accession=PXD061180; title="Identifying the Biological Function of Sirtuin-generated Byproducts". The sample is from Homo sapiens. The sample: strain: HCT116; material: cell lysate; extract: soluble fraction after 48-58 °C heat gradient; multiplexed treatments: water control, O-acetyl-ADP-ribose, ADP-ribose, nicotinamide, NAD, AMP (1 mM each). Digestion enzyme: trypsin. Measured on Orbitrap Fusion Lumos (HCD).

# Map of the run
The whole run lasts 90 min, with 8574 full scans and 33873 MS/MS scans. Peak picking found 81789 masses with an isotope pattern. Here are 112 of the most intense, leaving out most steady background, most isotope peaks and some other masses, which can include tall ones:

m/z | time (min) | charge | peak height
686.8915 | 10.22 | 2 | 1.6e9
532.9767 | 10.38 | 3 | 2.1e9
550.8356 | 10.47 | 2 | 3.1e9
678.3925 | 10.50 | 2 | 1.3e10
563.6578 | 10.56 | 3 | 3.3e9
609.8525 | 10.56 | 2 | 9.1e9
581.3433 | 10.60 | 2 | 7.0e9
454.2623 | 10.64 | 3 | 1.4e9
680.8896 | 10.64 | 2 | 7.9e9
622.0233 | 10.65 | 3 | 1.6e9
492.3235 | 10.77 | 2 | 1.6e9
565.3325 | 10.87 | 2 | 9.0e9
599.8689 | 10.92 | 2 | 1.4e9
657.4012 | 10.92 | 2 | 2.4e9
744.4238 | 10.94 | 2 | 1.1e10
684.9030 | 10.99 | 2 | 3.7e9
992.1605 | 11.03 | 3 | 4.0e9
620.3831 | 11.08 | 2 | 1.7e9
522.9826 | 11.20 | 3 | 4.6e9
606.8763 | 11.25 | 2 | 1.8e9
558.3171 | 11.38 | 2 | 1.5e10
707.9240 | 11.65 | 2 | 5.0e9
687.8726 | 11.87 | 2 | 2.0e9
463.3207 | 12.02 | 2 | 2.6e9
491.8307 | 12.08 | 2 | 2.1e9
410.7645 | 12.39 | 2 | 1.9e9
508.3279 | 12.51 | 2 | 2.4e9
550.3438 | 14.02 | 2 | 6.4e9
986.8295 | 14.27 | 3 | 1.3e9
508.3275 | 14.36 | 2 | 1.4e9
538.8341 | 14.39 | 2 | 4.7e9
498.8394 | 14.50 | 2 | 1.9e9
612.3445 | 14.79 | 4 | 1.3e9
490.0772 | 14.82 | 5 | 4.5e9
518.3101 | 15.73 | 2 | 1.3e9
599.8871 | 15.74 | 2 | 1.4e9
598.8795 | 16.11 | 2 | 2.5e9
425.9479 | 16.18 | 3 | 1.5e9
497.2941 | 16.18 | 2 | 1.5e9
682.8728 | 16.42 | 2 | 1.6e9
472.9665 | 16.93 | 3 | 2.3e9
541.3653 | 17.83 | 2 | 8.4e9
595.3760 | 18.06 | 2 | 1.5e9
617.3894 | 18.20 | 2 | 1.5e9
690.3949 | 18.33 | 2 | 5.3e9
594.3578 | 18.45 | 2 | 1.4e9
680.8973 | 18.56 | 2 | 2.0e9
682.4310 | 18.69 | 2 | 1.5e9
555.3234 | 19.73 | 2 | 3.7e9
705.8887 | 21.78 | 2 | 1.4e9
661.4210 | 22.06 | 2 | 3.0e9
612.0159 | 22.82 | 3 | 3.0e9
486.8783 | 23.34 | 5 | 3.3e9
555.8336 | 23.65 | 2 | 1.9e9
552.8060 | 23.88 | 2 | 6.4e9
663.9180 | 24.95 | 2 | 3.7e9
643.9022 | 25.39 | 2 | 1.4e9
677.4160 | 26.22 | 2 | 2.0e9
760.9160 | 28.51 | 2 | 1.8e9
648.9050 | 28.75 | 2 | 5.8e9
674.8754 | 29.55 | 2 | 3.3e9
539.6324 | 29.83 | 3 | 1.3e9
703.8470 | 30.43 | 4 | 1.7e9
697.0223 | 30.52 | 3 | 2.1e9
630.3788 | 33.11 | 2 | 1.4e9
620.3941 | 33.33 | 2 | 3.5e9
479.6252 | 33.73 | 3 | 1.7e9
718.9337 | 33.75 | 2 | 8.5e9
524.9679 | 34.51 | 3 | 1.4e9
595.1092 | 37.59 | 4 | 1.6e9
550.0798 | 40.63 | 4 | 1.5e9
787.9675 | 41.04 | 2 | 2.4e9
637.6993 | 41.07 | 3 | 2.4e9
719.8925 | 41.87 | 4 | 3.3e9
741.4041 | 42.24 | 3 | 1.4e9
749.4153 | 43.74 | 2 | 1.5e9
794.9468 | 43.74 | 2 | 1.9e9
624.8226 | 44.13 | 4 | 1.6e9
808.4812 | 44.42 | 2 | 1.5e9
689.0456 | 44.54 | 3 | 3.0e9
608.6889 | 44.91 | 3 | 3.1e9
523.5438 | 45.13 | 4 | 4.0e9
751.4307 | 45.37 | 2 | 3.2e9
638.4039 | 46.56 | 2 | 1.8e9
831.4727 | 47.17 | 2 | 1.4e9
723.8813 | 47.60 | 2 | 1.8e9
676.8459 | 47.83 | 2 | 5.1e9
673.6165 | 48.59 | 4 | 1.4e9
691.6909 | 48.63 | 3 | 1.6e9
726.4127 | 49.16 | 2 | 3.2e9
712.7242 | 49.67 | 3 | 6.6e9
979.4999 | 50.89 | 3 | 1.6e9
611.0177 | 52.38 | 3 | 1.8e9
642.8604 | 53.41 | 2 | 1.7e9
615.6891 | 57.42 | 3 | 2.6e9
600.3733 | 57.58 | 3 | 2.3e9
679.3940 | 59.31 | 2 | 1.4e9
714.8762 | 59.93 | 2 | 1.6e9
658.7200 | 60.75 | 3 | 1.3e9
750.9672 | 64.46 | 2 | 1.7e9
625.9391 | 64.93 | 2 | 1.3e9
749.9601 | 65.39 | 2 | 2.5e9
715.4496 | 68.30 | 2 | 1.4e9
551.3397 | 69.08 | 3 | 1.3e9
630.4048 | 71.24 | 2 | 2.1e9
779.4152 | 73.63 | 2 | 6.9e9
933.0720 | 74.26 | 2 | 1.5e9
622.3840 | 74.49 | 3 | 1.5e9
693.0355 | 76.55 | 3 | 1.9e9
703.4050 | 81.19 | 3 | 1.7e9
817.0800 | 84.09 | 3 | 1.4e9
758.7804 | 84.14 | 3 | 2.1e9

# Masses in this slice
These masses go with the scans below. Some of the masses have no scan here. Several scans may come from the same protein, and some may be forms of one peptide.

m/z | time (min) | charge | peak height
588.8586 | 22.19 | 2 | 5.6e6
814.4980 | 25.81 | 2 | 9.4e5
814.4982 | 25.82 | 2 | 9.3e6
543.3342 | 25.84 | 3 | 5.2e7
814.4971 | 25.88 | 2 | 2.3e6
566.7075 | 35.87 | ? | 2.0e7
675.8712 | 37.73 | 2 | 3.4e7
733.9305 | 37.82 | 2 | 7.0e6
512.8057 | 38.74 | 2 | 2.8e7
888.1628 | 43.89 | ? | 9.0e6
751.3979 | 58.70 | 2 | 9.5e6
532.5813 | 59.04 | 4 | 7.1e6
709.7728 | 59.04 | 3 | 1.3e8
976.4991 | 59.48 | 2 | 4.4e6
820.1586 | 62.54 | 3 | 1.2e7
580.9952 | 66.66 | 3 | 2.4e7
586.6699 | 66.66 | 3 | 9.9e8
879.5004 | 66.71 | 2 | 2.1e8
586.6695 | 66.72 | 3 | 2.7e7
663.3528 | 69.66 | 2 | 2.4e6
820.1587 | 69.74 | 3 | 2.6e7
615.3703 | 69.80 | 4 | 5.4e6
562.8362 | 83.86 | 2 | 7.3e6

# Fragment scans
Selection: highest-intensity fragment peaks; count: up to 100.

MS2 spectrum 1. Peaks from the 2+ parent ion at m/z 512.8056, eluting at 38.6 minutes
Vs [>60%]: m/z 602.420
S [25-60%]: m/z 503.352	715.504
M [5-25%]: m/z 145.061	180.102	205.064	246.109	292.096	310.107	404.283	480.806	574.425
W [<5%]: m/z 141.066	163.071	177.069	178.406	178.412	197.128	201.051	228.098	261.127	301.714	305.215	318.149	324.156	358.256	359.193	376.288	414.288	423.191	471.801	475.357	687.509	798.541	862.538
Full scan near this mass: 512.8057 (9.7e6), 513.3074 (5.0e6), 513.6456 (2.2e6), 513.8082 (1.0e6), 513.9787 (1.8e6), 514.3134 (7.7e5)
Peak identities: 163.07 -> y2 +GS | 310.11 -> y3 +M[+15.9949] | 423.19 -> y4 +L | 404.28 -> b1 +[+304.2071]-V | 503.35 -> b2 +V | 602.42 -> b3 +V | 715.50 -> b4 +L | 862.54 -> b5 +M[+15.9949] | 145.06 -> y2-H2O | 246.11 -> y3-CH4SO | 292.10 -> y3-H2O | 359.19 -> y4-CH4SO | 798.54 -> b5-CH4SO | 376.29 -> a1 | 475.36 -> a2 | 574.43 -> a3 | 687.51 -> a4 | 480.81 -> parent-CH4SO++ | 177.07 -> internal M[+15.9949]G-CO | 205.06 -> internal M[+15.9949]G | 261.13 -> internal LM[+15.9949] | 318.15 -> internal LM[+15.9949]G | 305.22 -> intact tag
Sequence: [+304.2071]-VVVLM[+15.9949]GS [0.99]
Source protein: Stalled ribosome sensor GCN1 (GCN1, Q92616) (or a close relative)

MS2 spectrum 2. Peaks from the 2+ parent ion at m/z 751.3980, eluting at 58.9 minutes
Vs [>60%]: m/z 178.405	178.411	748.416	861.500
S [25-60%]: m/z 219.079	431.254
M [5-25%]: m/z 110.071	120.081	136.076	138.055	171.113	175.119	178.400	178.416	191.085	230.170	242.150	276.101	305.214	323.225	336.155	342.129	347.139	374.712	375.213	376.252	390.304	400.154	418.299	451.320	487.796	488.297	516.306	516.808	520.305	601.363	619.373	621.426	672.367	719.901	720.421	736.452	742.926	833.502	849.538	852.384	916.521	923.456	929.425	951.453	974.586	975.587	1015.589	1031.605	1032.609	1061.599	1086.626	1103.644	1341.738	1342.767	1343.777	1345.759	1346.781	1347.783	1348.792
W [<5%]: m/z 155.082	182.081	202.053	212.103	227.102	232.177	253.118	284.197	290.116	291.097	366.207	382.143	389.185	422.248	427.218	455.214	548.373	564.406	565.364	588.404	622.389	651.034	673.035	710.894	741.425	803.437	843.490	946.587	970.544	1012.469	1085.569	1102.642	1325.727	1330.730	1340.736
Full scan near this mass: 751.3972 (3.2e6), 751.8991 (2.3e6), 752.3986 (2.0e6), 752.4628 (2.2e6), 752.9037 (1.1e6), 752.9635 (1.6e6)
Peak identities: 182.08 -> y1 +Y | 253.12 -> y2 +A | 400.15 -> y3 +M[+15.9949] | 376.25 -> b1 +[+304.2071]-A | 520.31 -> b3 +GS | 619.37 -> b4 +V | 748.42 -> b5 +E | 861.50 -> b6 +L | 974.59 -> b7 +L | 1031.61 -> b8 +G | 1102.64 -> b9 +A | 336.16 -> y3-CH4SO | 382.14 -> y3-H2O | 601.36 -> b4-H2O | 843.49 -> b6-H2O | 720.42 -> a5 | 833.50 -> a6 | 946.59 -> a7 | 242.15 -> internal LGA | 276.10 -> internal GAM[+15.9949] | 284.20 -> internal LLG | 290.12 -> internal AM[+15.9949]A | 347.14 -> internal GAM[+15.9949]A | 389.19 -> internal LGAM[+15.9949] | 136.08 -> Y immonium | 305.21 -> intact tag
Sequence: [+304.2071]-AGSVELLGAM[+15.9949]AY [0.99]
Source protein: Stalled ribosome sensor GCN1 (GCN1, Q92616)

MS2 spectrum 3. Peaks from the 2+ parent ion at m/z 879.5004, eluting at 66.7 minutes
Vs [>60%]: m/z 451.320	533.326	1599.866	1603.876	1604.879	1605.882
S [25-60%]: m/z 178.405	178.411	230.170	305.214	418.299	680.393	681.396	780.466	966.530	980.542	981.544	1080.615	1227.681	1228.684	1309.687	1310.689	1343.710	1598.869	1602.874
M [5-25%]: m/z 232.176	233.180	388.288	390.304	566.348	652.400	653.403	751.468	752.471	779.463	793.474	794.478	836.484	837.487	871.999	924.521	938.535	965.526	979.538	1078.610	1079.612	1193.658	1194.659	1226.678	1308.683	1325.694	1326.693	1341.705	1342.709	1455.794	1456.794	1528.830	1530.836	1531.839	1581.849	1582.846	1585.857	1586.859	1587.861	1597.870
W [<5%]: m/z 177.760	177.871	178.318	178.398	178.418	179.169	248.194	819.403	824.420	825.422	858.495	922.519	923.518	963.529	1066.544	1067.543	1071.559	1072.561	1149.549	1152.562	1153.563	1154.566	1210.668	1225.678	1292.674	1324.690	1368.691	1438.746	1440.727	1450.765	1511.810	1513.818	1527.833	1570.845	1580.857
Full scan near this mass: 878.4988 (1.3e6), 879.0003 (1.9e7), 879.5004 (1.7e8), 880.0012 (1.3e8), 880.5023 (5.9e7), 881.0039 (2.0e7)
Peak identities: 451.32 -> y1 +K[+304.2071] | 566.35 -> y2 +D | 793.47 -> y4 +LN | 922.52 -> y5 +E | 979.54 -> y6 +G | 1225.68 -> y8 +FV | 418.30 -> b1 +[+304.2071]-I | 533.33 -> b2 +D | 680.39 -> b3 +F | 779.46 -> b4 +V | 836.48 -> b5 +G | 965.53 -> b6 +E | 1078.61 -> b7 +L | 390.30 -> a1 | 652.40 -> a3 | 751.47 -> a4 | 305.21 -> intact tag | 923.52 -> y5 13C
Sequence: [+304.2071]-IDFVGELNDK[+304.2071] [0.99]
Source protein: Puromycin-sensitive aminopeptidase (NPEPPS, P55786) (or a close relative)

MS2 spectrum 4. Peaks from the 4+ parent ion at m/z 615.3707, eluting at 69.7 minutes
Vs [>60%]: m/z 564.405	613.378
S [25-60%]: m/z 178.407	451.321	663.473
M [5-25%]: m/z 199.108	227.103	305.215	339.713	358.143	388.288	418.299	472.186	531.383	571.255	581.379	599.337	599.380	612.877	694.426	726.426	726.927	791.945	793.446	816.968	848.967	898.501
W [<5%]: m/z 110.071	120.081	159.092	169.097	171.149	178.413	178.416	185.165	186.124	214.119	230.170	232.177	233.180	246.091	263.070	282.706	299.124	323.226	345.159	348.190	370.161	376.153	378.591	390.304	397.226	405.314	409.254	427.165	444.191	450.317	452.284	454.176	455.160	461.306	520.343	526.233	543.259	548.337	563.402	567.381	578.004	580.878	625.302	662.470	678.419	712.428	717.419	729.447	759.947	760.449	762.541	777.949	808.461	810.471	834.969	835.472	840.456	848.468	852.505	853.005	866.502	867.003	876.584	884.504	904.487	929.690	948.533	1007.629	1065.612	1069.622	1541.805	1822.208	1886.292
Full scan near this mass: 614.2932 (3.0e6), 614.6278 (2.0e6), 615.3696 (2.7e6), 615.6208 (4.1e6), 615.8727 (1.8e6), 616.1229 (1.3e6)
Peak identities: 451.32 -> y1 +K[+304.2071] | 564.41 -> y2 +L | 282.71 -> y2++ | 663.47 -> y3 +V | 762.54 -> y4 +V | 876.58 -> y5 +N | 1007.63 -> y6 +M | 418.30 -> b1 +[+304.2071]-I | 531.38 -> b2 +L | 678.42 -> b3 +M[+15.9949] | 793.45 -> b4 +D | 613.38 -> b5++ +K[+304.2071] | 726.43 -> b7++ +PE | 791.95 -> b8++ +M | 848.97 -> b9++ +N | 898.50 -> b10++ +V | 729.45 -> b4-CH4SO | 717.42 -> b7-H2O++ | 840.46 -> b9-NH3++ | 390.30 -> a1 | 186.12 -> internal NV-CO | 199.11 -> internal PE-CO | 214.12 -> internal NV | 227.10 -> internal PE | 246.09 -> internal MN | 263.07 -> internal M[+15.9949]D | 345.16 -> internal MNV | 358.14 -> internal PEM | 376.15 -> internal LM[+15.9949]D | 472.19 -> internal PEMN | 520.34 -> internal DK[+304.2071]-CO | 548.34 -> internal DK[+304.2071] | 571.26 -> internal PEMNV | 808.46 -> internal LM[+15.9949]DK[+304.2071] | 305.22 -> intact tag | 726.93 -> b7++ 13C
Sequence: [+304.2071]-ILM[+15.9949]DK[+304.2071]PEMNVVLK[+304.2071] [0.99]
Source protein: Puromycin-sensitive aminopeptidase (NPEPPS, P55786)

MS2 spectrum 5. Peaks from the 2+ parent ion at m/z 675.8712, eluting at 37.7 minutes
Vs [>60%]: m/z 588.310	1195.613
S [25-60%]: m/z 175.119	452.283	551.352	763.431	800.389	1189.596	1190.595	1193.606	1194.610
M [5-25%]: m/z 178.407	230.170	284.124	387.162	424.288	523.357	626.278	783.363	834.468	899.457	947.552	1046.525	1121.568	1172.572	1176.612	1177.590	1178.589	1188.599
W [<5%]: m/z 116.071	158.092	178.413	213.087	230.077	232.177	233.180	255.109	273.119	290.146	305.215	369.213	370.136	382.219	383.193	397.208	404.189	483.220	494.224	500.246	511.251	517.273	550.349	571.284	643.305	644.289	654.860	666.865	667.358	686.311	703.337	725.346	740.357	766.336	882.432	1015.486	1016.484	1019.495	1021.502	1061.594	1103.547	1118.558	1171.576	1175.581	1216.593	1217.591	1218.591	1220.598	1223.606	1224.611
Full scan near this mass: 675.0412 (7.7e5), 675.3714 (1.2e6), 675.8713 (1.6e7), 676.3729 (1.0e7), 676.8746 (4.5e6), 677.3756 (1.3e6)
Peak identities: 175.12 -> y1 +R | 290.15 -> y2 +D | 404.19 -> y3 +N | 517.27 -> y4 +L | 588.31 -> y5 +A | 703.34 -> y6 +D | 800.39 -> y7 +P | 899.46 -> y8 +V | 452.28 -> b1 +[+304.2071]-F | 551.35 -> b2 +V | 763.43 -> b4 +PD | 834.47 -> b5 +A | 947.55 -> b6 +L | 1061.59 -> b7 +N | 1176.61 -> b8 +D | 158.09 -> y1-NH3 | 273.12 -> y2-NH3 | 387.16 -> y3-NH3 | 500.25 -> y4-NH3 | 571.28 -> y5-NH3 | 686.31 -> y6-NH3 | 783.36 -> y7-NH3 | 882.43 -> y8-NH3 | 424.29 -> a1 | 523.36 -> a2 | 666.87 -> parent-H2O++ | 667.36 -> parent-NH3++ | 213.09 -> internal PD | 230.08 -> internal ND | 284.12 -> internal PDA | 383.19 -> internal VPDA | 397.21 -> internal PDAL | 511.25 -> internal PDALN | 626.28 -> internal PDALND | 305.22 -> intact tag
Sequence: [+304.2071]-FVPDALNDR [0.99]
Source protein: Stalled ribosome sensor GCN1 (GCN1, Q92616)

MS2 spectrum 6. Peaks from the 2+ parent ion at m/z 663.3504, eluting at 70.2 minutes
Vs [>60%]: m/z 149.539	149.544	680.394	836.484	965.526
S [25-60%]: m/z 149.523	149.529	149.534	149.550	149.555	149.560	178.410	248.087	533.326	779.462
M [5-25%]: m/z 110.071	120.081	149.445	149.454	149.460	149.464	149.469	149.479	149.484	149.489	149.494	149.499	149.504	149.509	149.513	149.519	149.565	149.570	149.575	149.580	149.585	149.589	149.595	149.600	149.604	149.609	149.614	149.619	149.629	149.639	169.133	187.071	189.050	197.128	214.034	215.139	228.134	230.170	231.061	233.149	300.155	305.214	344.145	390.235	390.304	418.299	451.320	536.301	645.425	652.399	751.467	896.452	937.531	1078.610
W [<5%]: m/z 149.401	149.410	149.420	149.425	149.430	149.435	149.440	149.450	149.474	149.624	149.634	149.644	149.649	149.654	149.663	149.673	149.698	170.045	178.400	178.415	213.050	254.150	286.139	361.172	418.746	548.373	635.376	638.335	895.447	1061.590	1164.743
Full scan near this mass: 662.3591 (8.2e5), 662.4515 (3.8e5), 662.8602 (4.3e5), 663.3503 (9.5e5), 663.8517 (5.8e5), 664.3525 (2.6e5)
Compared with scan 3, the neutral mass is about 432.30 Da lighter. Shared peaks include scan 3's b1, b2, b3, b4, b5, b6 and b7. Moved by the same mass: that scan's y4 to 361.17 (y3 here).
Peak identities: 248.09 -> y2 +ND | 361.17 -> y3 +L | 418.30 -> b1 +[+304.2071]-I | 533.33 -> b2 +D | 680.39 -> b3 +F | 779.46 -> b4 +V | 836.48 -> b5 +G | 965.53 -> b6 +E | 1078.61 -> b7 +L | 231.06 -> y2-NH3 | 344.15 -> y3-NH3 | 390.30 -> a1 | 652.40 -> a3 | 751.47 -> a4 | 937.53 -> a6 | 286.14 -> internal VGE | 300.16 -> internal GEL | 120.08 -> F immonium | 305.21 -> intact tag
Sequence: [+304.2071]-IDFVGELND [0.99]
Source protein: Puromycin-sensitive aminopeptidase (NPEPPS, P55786) (or a close relative)

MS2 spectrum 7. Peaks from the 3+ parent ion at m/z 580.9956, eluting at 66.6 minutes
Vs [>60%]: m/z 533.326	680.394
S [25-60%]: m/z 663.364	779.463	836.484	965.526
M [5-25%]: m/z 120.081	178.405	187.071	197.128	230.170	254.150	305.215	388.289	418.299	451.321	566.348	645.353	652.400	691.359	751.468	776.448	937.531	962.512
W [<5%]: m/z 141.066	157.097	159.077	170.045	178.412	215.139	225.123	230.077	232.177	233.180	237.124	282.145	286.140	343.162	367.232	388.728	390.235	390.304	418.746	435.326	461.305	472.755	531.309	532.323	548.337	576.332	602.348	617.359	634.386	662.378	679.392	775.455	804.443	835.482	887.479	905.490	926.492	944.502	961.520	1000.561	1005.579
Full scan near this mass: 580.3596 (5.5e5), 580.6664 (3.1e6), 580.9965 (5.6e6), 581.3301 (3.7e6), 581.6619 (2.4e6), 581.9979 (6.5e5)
Relative to scan 3, the neutral mass is about 17.02 Da lighter. Shared peaks include scan 3's b1, b2, b3, b4, b5, b6, y1 and y2. Shifted by that mass: scan 3's y4 to 776.45, y5 to 905.49, y6 to 962.51.
Peak identities: 451.32 -> y1 +K[+304.2071] | 566.35 -> y2 +D | 663.36 -> y3 +N[-17.0265] | 776.45 -> y4 +L | 388.73 -> y4++ | 905.49 -> y5 +E | 962.51 -> y6 +G | 418.30 -> b1 +[+304.2071]-I | 533.33 -> b2 +D | 680.39 -> b3 +F | 779.46 -> b4 +V | 836.48 -> b5 +G | 965.53 -> b6 +E | 548.34 -> y2-H2O | 645.35 -> y3-H2O | 887.48 -> y5-H2O | 944.50 -> y6-H2O | 472.76 -> y6-H2O++ | 662.38 -> b3-H2O | 390.30 -> a1 | 652.40 -> a3 | 751.47 -> a4 | 937.53 -> a6 | 157.10 -> internal VG | 159.08 -> internal GE-CO | 187.07 -> internal GE | 286.14 -> internal VGE | 120.08 -> F immonium | 305.22 -> intact tag
Sequence: [+304.2071]-IDFVGELN[-17.0265]DK[+304.2071] [0.75]
Source protein: Puromycin-sensitive aminopeptidase (NPEPPS, P55786) (or a close relative), if the peptide is right

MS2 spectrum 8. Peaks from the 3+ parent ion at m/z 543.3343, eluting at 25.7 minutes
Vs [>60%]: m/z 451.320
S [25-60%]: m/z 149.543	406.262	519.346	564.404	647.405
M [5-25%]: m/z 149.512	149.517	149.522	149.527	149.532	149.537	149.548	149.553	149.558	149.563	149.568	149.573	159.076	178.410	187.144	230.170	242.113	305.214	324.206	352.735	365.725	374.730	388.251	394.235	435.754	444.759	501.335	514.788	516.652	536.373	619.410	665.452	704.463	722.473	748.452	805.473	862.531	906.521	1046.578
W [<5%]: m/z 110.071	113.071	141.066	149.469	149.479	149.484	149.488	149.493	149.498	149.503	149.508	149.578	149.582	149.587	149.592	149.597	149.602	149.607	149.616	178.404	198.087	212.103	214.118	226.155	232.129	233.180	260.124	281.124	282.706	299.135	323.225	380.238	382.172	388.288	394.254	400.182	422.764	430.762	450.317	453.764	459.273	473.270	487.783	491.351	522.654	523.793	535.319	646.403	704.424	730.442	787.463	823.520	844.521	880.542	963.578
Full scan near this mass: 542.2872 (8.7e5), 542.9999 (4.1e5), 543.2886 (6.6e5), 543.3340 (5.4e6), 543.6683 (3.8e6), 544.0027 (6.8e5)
Peak identities: 451.32 -> y1 +K[+304.2071] | 564.40 -> y2 +L | 282.71 -> y2++ | 665.45 -> y3 +T | 722.47 -> y4 +G | 823.52 -> y5 +T | 880.54 -> y6 +G | 406.26 -> b1 +[+304.2071]-T | 519.35 -> b2 +L | 647.41 -> b3 +Q | 748.45 -> b4 +T | 805.47 -> b5 +G | 906.52 -> b6 +T | 704.46 -> y4-H2O | 352.74 -> y4-H2O++ | 862.53 -> y6-H2O | 963.58 -> y7-H2O | 501.34 -> b2-H2O | 730.44 -> b4-H2O | 787.46 -> b5-H2O | 1046.58 -> b8-H2O | 491.35 -> a2 | 619.41 -> a3 | 141.07 -> internal TG-H2O | 159.08 -> internal TG | 242.11 -> internal TGT-H2O | 260.12 -> internal TGT | 305.21 -> intact tag
Sequence: [+304.2071]-TLQTGTGTLK[+304.2071] [0.99]
Source protein: Puromycin-sensitive aminopeptidase (NPEPPS, P55786) (or a close relative)

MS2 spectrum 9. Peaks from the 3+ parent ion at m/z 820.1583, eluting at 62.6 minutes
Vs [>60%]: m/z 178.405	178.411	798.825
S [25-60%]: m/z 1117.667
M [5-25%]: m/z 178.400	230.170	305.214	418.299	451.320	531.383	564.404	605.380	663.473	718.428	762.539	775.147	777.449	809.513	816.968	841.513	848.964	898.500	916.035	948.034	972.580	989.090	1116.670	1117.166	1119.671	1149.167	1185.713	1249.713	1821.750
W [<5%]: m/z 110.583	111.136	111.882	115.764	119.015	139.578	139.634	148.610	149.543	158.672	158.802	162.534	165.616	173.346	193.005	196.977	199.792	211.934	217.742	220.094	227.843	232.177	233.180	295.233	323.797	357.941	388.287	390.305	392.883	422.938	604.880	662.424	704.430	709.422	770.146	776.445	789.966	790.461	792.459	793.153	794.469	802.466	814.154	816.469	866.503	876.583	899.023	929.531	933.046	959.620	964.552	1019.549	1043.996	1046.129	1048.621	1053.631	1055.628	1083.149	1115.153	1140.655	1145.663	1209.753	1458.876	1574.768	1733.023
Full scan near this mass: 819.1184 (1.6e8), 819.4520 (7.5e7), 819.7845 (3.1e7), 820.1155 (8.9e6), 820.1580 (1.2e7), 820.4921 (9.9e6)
Same neutral mass as scan 4, in a different charge state, but 7 min earlier. A modification may sit on another residue here, which would move the fragments between the two sites. Recurring here: scan 4's b2, b9++, b10++, y1, y2, y3, y4 and y5.
Peak identities: 451.32 -> y1 +K[+304.2071] | 564.40 -> y2 +L | 663.47 -> y3 +V | 762.54 -> y4 +V | 876.58 -> y5 +N | 1249.71 -> y8 +PEM[+15.9949] | 841.51 -> y9++ +K[+304.2071] | 899.02 -> y10++ +D | 964.55 -> y11++ +M | 418.30 -> b1 +[+304.2071]-I | 531.38 -> b2 +L | 662.42 -> b3 +M | 777.45 -> b4 +D | 1209.75 -> b5 +K[+304.2071] | 605.38 -> b5++ | 718.43 -> b7++ +PE | 848.96 -> b9++ +M[+15.9949]N | 898.50 -> b10++ +V | 948.03 -> b11++ +V | 959.62 -> y6-CH4SO | 1185.71 -> y8-CH4SO | 809.51 -> y9-CH4SO++ | 709.42 -> b7-H2O++ | 390.31 -> a1 | 798.83 -> parent-CH4SO+++ | 814.15 -> parent-H2O+++ | 792.46 -> internal LMDK[+304.2071] | 305.21 -> intact tag
Sequence: [+304.2071]-ILMDK[+304.2071]PEM[+15.9949]NVVLK[+304.2071] [0.99]
Source protein: Puromycin-sensitive aminopeptidase (NPEPPS, P55786)

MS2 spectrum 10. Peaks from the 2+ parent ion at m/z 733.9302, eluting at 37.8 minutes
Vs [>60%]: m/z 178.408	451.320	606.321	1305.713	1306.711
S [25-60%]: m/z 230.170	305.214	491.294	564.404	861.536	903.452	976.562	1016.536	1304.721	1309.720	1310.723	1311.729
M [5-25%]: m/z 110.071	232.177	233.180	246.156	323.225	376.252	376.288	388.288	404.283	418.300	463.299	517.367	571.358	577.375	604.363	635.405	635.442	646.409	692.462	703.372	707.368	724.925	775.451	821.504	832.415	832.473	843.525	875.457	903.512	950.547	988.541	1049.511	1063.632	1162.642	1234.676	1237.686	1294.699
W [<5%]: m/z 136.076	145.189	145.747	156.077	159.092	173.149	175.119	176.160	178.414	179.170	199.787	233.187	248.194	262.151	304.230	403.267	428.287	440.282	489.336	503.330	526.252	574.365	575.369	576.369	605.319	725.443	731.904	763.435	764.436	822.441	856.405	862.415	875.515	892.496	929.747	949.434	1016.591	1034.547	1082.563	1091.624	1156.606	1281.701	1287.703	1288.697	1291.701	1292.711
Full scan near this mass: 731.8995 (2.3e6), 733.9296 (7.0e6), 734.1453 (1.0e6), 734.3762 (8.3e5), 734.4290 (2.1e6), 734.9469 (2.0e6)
Peak identities: 451.32 -> y1 +K[+304.2071] | 564.40 -> y2 +I | 635.44 -> y3 +A | 861.54 -> y5 +EP | 976.56 -> y6 +D | 491.29 -> b1 +[+304.2071]-W | 606.32 -> b2 +D | 832.42 -> b4 +EP | 903.45 -> b5 +A | 1016.54 -> b6 +I | 843.53 -> y5-H2O | 463.30 -> a1 | 707.37 -> a3 | 875.46 -> a5 | 988.54 -> a6 | 724.93 -> parent-H2O++ | 159.09 -> W immonium | 305.21 -> intact tag
Sequence: [+304.2071]-WDEPAIK[+304.2071] [0.80]; [+304.2071]-WDPEAIK[+304.2071] [0.15]
The peaks leave doubt about the order of one residue pair.
Source protein: Puromycin-sensitive aminopeptidase (NPEPPS, P55786), if the peptide is right

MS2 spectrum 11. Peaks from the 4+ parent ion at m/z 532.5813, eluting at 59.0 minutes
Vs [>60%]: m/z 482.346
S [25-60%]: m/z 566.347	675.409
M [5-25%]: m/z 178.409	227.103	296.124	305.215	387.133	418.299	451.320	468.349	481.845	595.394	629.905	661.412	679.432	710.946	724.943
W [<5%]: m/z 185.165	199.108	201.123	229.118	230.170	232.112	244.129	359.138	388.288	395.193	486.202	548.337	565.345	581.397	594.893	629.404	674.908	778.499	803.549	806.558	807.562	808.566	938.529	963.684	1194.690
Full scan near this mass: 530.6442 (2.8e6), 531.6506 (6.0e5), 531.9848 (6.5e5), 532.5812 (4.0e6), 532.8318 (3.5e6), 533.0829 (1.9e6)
Peak identities: 451.32 -> y1 +K[+304.2071] | 566.35 -> y2 +D | 679.43 -> y3 +L | 778.50 -> y4 +V | 938.53 -> y5 +C[+57.0215] | 418.30 -> b1 +[+304.2071]-L | 963.68 -> b3 +LK[+304.2071] | 482.35 -> b3++ | 595.39 -> b5++ +PE | 675.41 -> b6++ +C[+57.0215] | 724.94 -> b7++ +V | 548.34 -> y2-H2O | 199.11 -> internal PE-CO | 201.12 -> internal LD-CO | 227.10 -> internal PE | 229.12 -> internal LD | 387.13 -> internal PEC[+57.0215] | 486.20 -> internal PEC[+57.0215]V | 305.22 -> intact tag
Sequence: [+304.2071]-LLK[+304.2071]PEC[+57.0215]VLDK[+304.2071] [0.99]
Source protein: Stalled ribosome sensor GCN1 (GCN1, Q92616)

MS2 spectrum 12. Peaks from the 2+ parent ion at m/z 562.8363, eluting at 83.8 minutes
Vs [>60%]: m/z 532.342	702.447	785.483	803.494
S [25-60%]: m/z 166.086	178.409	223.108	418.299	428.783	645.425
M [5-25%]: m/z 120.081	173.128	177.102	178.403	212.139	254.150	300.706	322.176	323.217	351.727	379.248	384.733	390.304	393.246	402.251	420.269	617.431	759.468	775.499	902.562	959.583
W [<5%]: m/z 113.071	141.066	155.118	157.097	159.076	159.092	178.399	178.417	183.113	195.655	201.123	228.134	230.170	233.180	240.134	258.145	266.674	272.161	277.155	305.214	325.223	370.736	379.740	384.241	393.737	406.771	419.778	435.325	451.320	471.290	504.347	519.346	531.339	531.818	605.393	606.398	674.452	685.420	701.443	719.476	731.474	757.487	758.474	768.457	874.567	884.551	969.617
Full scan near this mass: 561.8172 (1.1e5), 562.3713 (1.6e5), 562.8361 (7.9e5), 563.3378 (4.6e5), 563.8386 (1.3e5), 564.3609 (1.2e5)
Peak identities: 166.09 -> y1 +F | 223.11 -> y2 +G | 322.18 -> y3 +V | 418.30 -> b1 +[+304.2071]-L | 532.34 -> b2 +N | 645.43 -> b3 +L | 702.45 -> b4 +G | 803.49 -> b5 +T | 902.56 -> b6 +V | 959.58 -> b7 +G | 685.42 -> b4-NH3 | 785.48 -> b5-H2O | 884.55 -> b6-H2O | 390.30 -> a1 | 504.35 -> a2 | 617.43 -> a3 | 674.45 -> a4 | 775.50 -> a5 | 874.57 -> a6 | 141.07 -> internal GT-H2O | 157.10 -> internal VG | 159.08 -> internal GT | 173.13 -> internal TV-CO | 183.11 -> internal TV-H2O | 201.12 -> internal TV | 228.13 -> internal NL | 240.13 -> internal GTV-H2O | 254.15 -> internal LGT-H2O | 258.15 -> internal GTV | 272.16 -> internal LGT | 120.08 -> F immonium | 305.21 -> intact tag
Sequence: [+304.2071]-LNLGTVGF [0.99]
Source protein: Puromycin-sensitive aminopeptidase (NPEPPS, P55786)

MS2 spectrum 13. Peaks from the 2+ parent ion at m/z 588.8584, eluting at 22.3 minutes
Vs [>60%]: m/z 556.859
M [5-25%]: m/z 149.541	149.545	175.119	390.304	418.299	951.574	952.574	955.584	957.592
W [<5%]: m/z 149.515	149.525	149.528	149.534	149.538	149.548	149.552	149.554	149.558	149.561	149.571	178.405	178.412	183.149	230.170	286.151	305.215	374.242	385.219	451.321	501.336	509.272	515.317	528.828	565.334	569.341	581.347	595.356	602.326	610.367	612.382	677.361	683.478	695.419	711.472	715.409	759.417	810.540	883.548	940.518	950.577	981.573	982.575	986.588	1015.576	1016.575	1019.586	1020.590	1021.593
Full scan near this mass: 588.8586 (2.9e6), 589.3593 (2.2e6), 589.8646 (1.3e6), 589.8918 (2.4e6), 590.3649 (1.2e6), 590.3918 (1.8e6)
Peak identities: 175.12 -> y1 +R | 612.38 -> y5 | 759.42 -> y6 +M[+15.9949] | 418.30 -> b1 +[+304.2071]-I | 565.33 -> b2 +M[+15.9949] | 286.15 -> y2-NH3 | 385.22 -> y3-NH3 | 595.36 -> y5-NH3 | 695.42 -> y6-CH4SO | 501.34 -> b2-CH4SO | 711.47 -> b4-CH4SO | 810.54 -> b5-CH4SO | 390.30 -> a1 | 556.86 -> parent-CH4SO++ | 305.22 -> intact tag
Sequence: [+304.2071]-IM[+15.9949]PIVQR [0.35]
Source protein: Stalled ribosome sensor GCN1 (GCN1, Q92616), if the peptide is right

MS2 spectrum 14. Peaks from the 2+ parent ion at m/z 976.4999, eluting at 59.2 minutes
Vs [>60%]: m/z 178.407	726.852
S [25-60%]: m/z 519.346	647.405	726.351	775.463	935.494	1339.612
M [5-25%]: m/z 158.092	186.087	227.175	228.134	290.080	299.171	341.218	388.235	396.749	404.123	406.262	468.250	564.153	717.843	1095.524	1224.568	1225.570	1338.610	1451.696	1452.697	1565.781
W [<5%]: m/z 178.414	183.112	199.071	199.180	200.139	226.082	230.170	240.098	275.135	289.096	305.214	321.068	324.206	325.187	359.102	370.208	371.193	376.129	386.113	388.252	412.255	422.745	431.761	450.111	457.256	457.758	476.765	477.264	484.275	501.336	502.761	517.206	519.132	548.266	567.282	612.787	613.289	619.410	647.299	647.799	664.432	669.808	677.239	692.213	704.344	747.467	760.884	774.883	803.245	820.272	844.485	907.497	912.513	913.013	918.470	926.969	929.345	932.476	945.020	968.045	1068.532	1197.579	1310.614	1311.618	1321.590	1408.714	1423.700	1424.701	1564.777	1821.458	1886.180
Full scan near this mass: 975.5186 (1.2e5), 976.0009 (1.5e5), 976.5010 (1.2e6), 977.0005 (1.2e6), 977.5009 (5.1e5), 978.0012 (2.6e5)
Peak identities: 275.14 -> y3 +NAA | 406.26 -> b1 +[+304.2071]-T | 519.35 -> b2 +I | 647.41 -> b3 +Q | 775.46 -> b4 +Q | 935.49 -> b5 +C[+57.0215] | 1095.52 -> b6 +C[+57.0215] | 1224.57 -> b7 +E | 1338.61 -> b8 +N | 1451.70 -> b9 +I | 1564.78 -> b10 +L | 370.21 -> y4-H2O | 371.19 -> y4-NH3 | 484.28 -> y5-NH3 | 501.34 -> b2-H2O | 918.47 -> b5-NH3 | 1321.59 -> b8-NH3 | 619.41 -> a3 | 747.47 -> a4 | 907.50 -> a5 | 1310.61 -> a8 | 1423.70 -> a9 | 299.17 -> internal LNA | 341.22 -> internal NIL | 386.11 -> internal C[+57.0215]EN-H2O | 404.12 -> internal C[+57.0215]EN | 412.26 -> internal LLNA | 450.11 -> internal C[+57.0215]C[+57.0215]E | 517.21 -> internal C[+57.0215]ENI | 564.15 -> internal C[+57.0215]C[+57.0215]EN | 305.21 -> intact tag | 1225.57 -> b7 13C | 1339.61 -> b8 13C | 1424.70 -> a9 13C
Sequence: [+304.2071]-TIQQC[+57.0215]C[+57.0215]ENILLNAA [0.99]
Source protein: Puromycin-sensitive aminopeptidase (NPEPPS, P55786)

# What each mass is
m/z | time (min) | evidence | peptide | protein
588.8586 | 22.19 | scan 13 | [+304.2071]-IM[+15.9949]PIVQR (only a guess) | GCN1, if the peptide is right
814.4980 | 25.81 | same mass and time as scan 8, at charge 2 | [+304.2071]-TLQTGTGTLK[+304.2071] | NPEPPS (or a close relative)
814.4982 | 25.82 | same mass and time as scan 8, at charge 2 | [+304.2071]-TLQTGTGTLK[+304.2071] | NPEPPS (or a close relative)
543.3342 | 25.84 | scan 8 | [+304.2071]-TLQTGTGTLK[+304.2071] | NPEPPS (or a close relative)
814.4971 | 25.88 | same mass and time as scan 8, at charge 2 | [+304.2071]-TLQTGTGTLK[+304.2071] | NPEPPS (or a close relative)
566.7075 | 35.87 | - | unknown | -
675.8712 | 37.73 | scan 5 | [+304.2071]-FVPDALNDR | GCN1
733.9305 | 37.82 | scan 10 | [+304.2071]-WDEPAIK[+304.2071] (uncertain) | NPEPPS, if the peptide is right
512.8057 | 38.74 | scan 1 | [+304.2071]-VVVLM[+15.9949]GS | GCN1 (or a close relative)
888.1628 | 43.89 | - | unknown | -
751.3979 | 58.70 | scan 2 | [+304.2071]-AGSVELLGAM[+15.9949]AY | GCN1
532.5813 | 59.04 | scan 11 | [+304.2071]-LLK[+304.2071]PEC[+57.0215]VLDK[+304.2071] | GCN1
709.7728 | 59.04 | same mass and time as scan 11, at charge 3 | [+304.2071]-LLK[+304.2071]PEC[+57.0215]VLDK[+304.2071] | GCN1
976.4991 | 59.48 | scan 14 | [+304.2071]-TIQQC[+57.0215]C[+57.0215]ENILLNAA | NPEPPS
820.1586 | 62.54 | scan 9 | [+304.2071]-ILMDK[+304.2071]PEM[+15.9949]NVVLK[+304.2071] | NPEPPS
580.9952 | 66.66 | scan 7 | [+304.2071]-IDFVGELN[-17.0265]DK[+304.2071] (uncertain) | NPEPPS (or a close relative), if the peptide is right
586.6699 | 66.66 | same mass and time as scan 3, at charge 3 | [+304.2071]-IDFVGELNDK[+304.2071] | NPEPPS (or a close relative)
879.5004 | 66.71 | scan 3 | [+304.2071]-IDFVGELNDK[+304.2071] | NPEPPS (or a close relative)
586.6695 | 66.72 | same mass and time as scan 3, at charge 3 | [+304.2071]-IDFVGELNDK[+304.2071] | NPEPPS (or a close relative)
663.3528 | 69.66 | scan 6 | [+304.2071]-IDFVGELND | NPEPPS (or a close relative)
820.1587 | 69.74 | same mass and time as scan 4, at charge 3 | [+304.2071]-ILM[+15.9949]DK[+304.2071]PEMNVVLK[+304.2071] | NPEPPS
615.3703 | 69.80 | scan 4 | [+304.2071]-ILM[+15.9949]DK[+304.2071]PEMNVVLK[+304.2071] | NPEPPS
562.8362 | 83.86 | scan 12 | [+304.2071]-LNLGTVGF | NPEPPS

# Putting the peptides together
- Scans 1, 2, 5 and 11: 4 peptides of Stalled ribosome sensor GCN1 (GCN1, Q92616). These scans cover residues 927-936, 1260-1268, 1319-1325 and 1515-1526 of its 2671 residues. 1 of the peptides could also come from a close relative. Scan 13 may belong here too.
- Scans 3, 4, 6, 8, 9, 12 and 14: 6 peptides of Puromycin-sensitive aminopeptidase (NPEPPS, P55786). These scans cover residues 136-155, 559-571, 581-588 and 883-896 of its 919 residues. 3 of the peptides could also come from a close relative. Scans 7 and 10 may belong here too.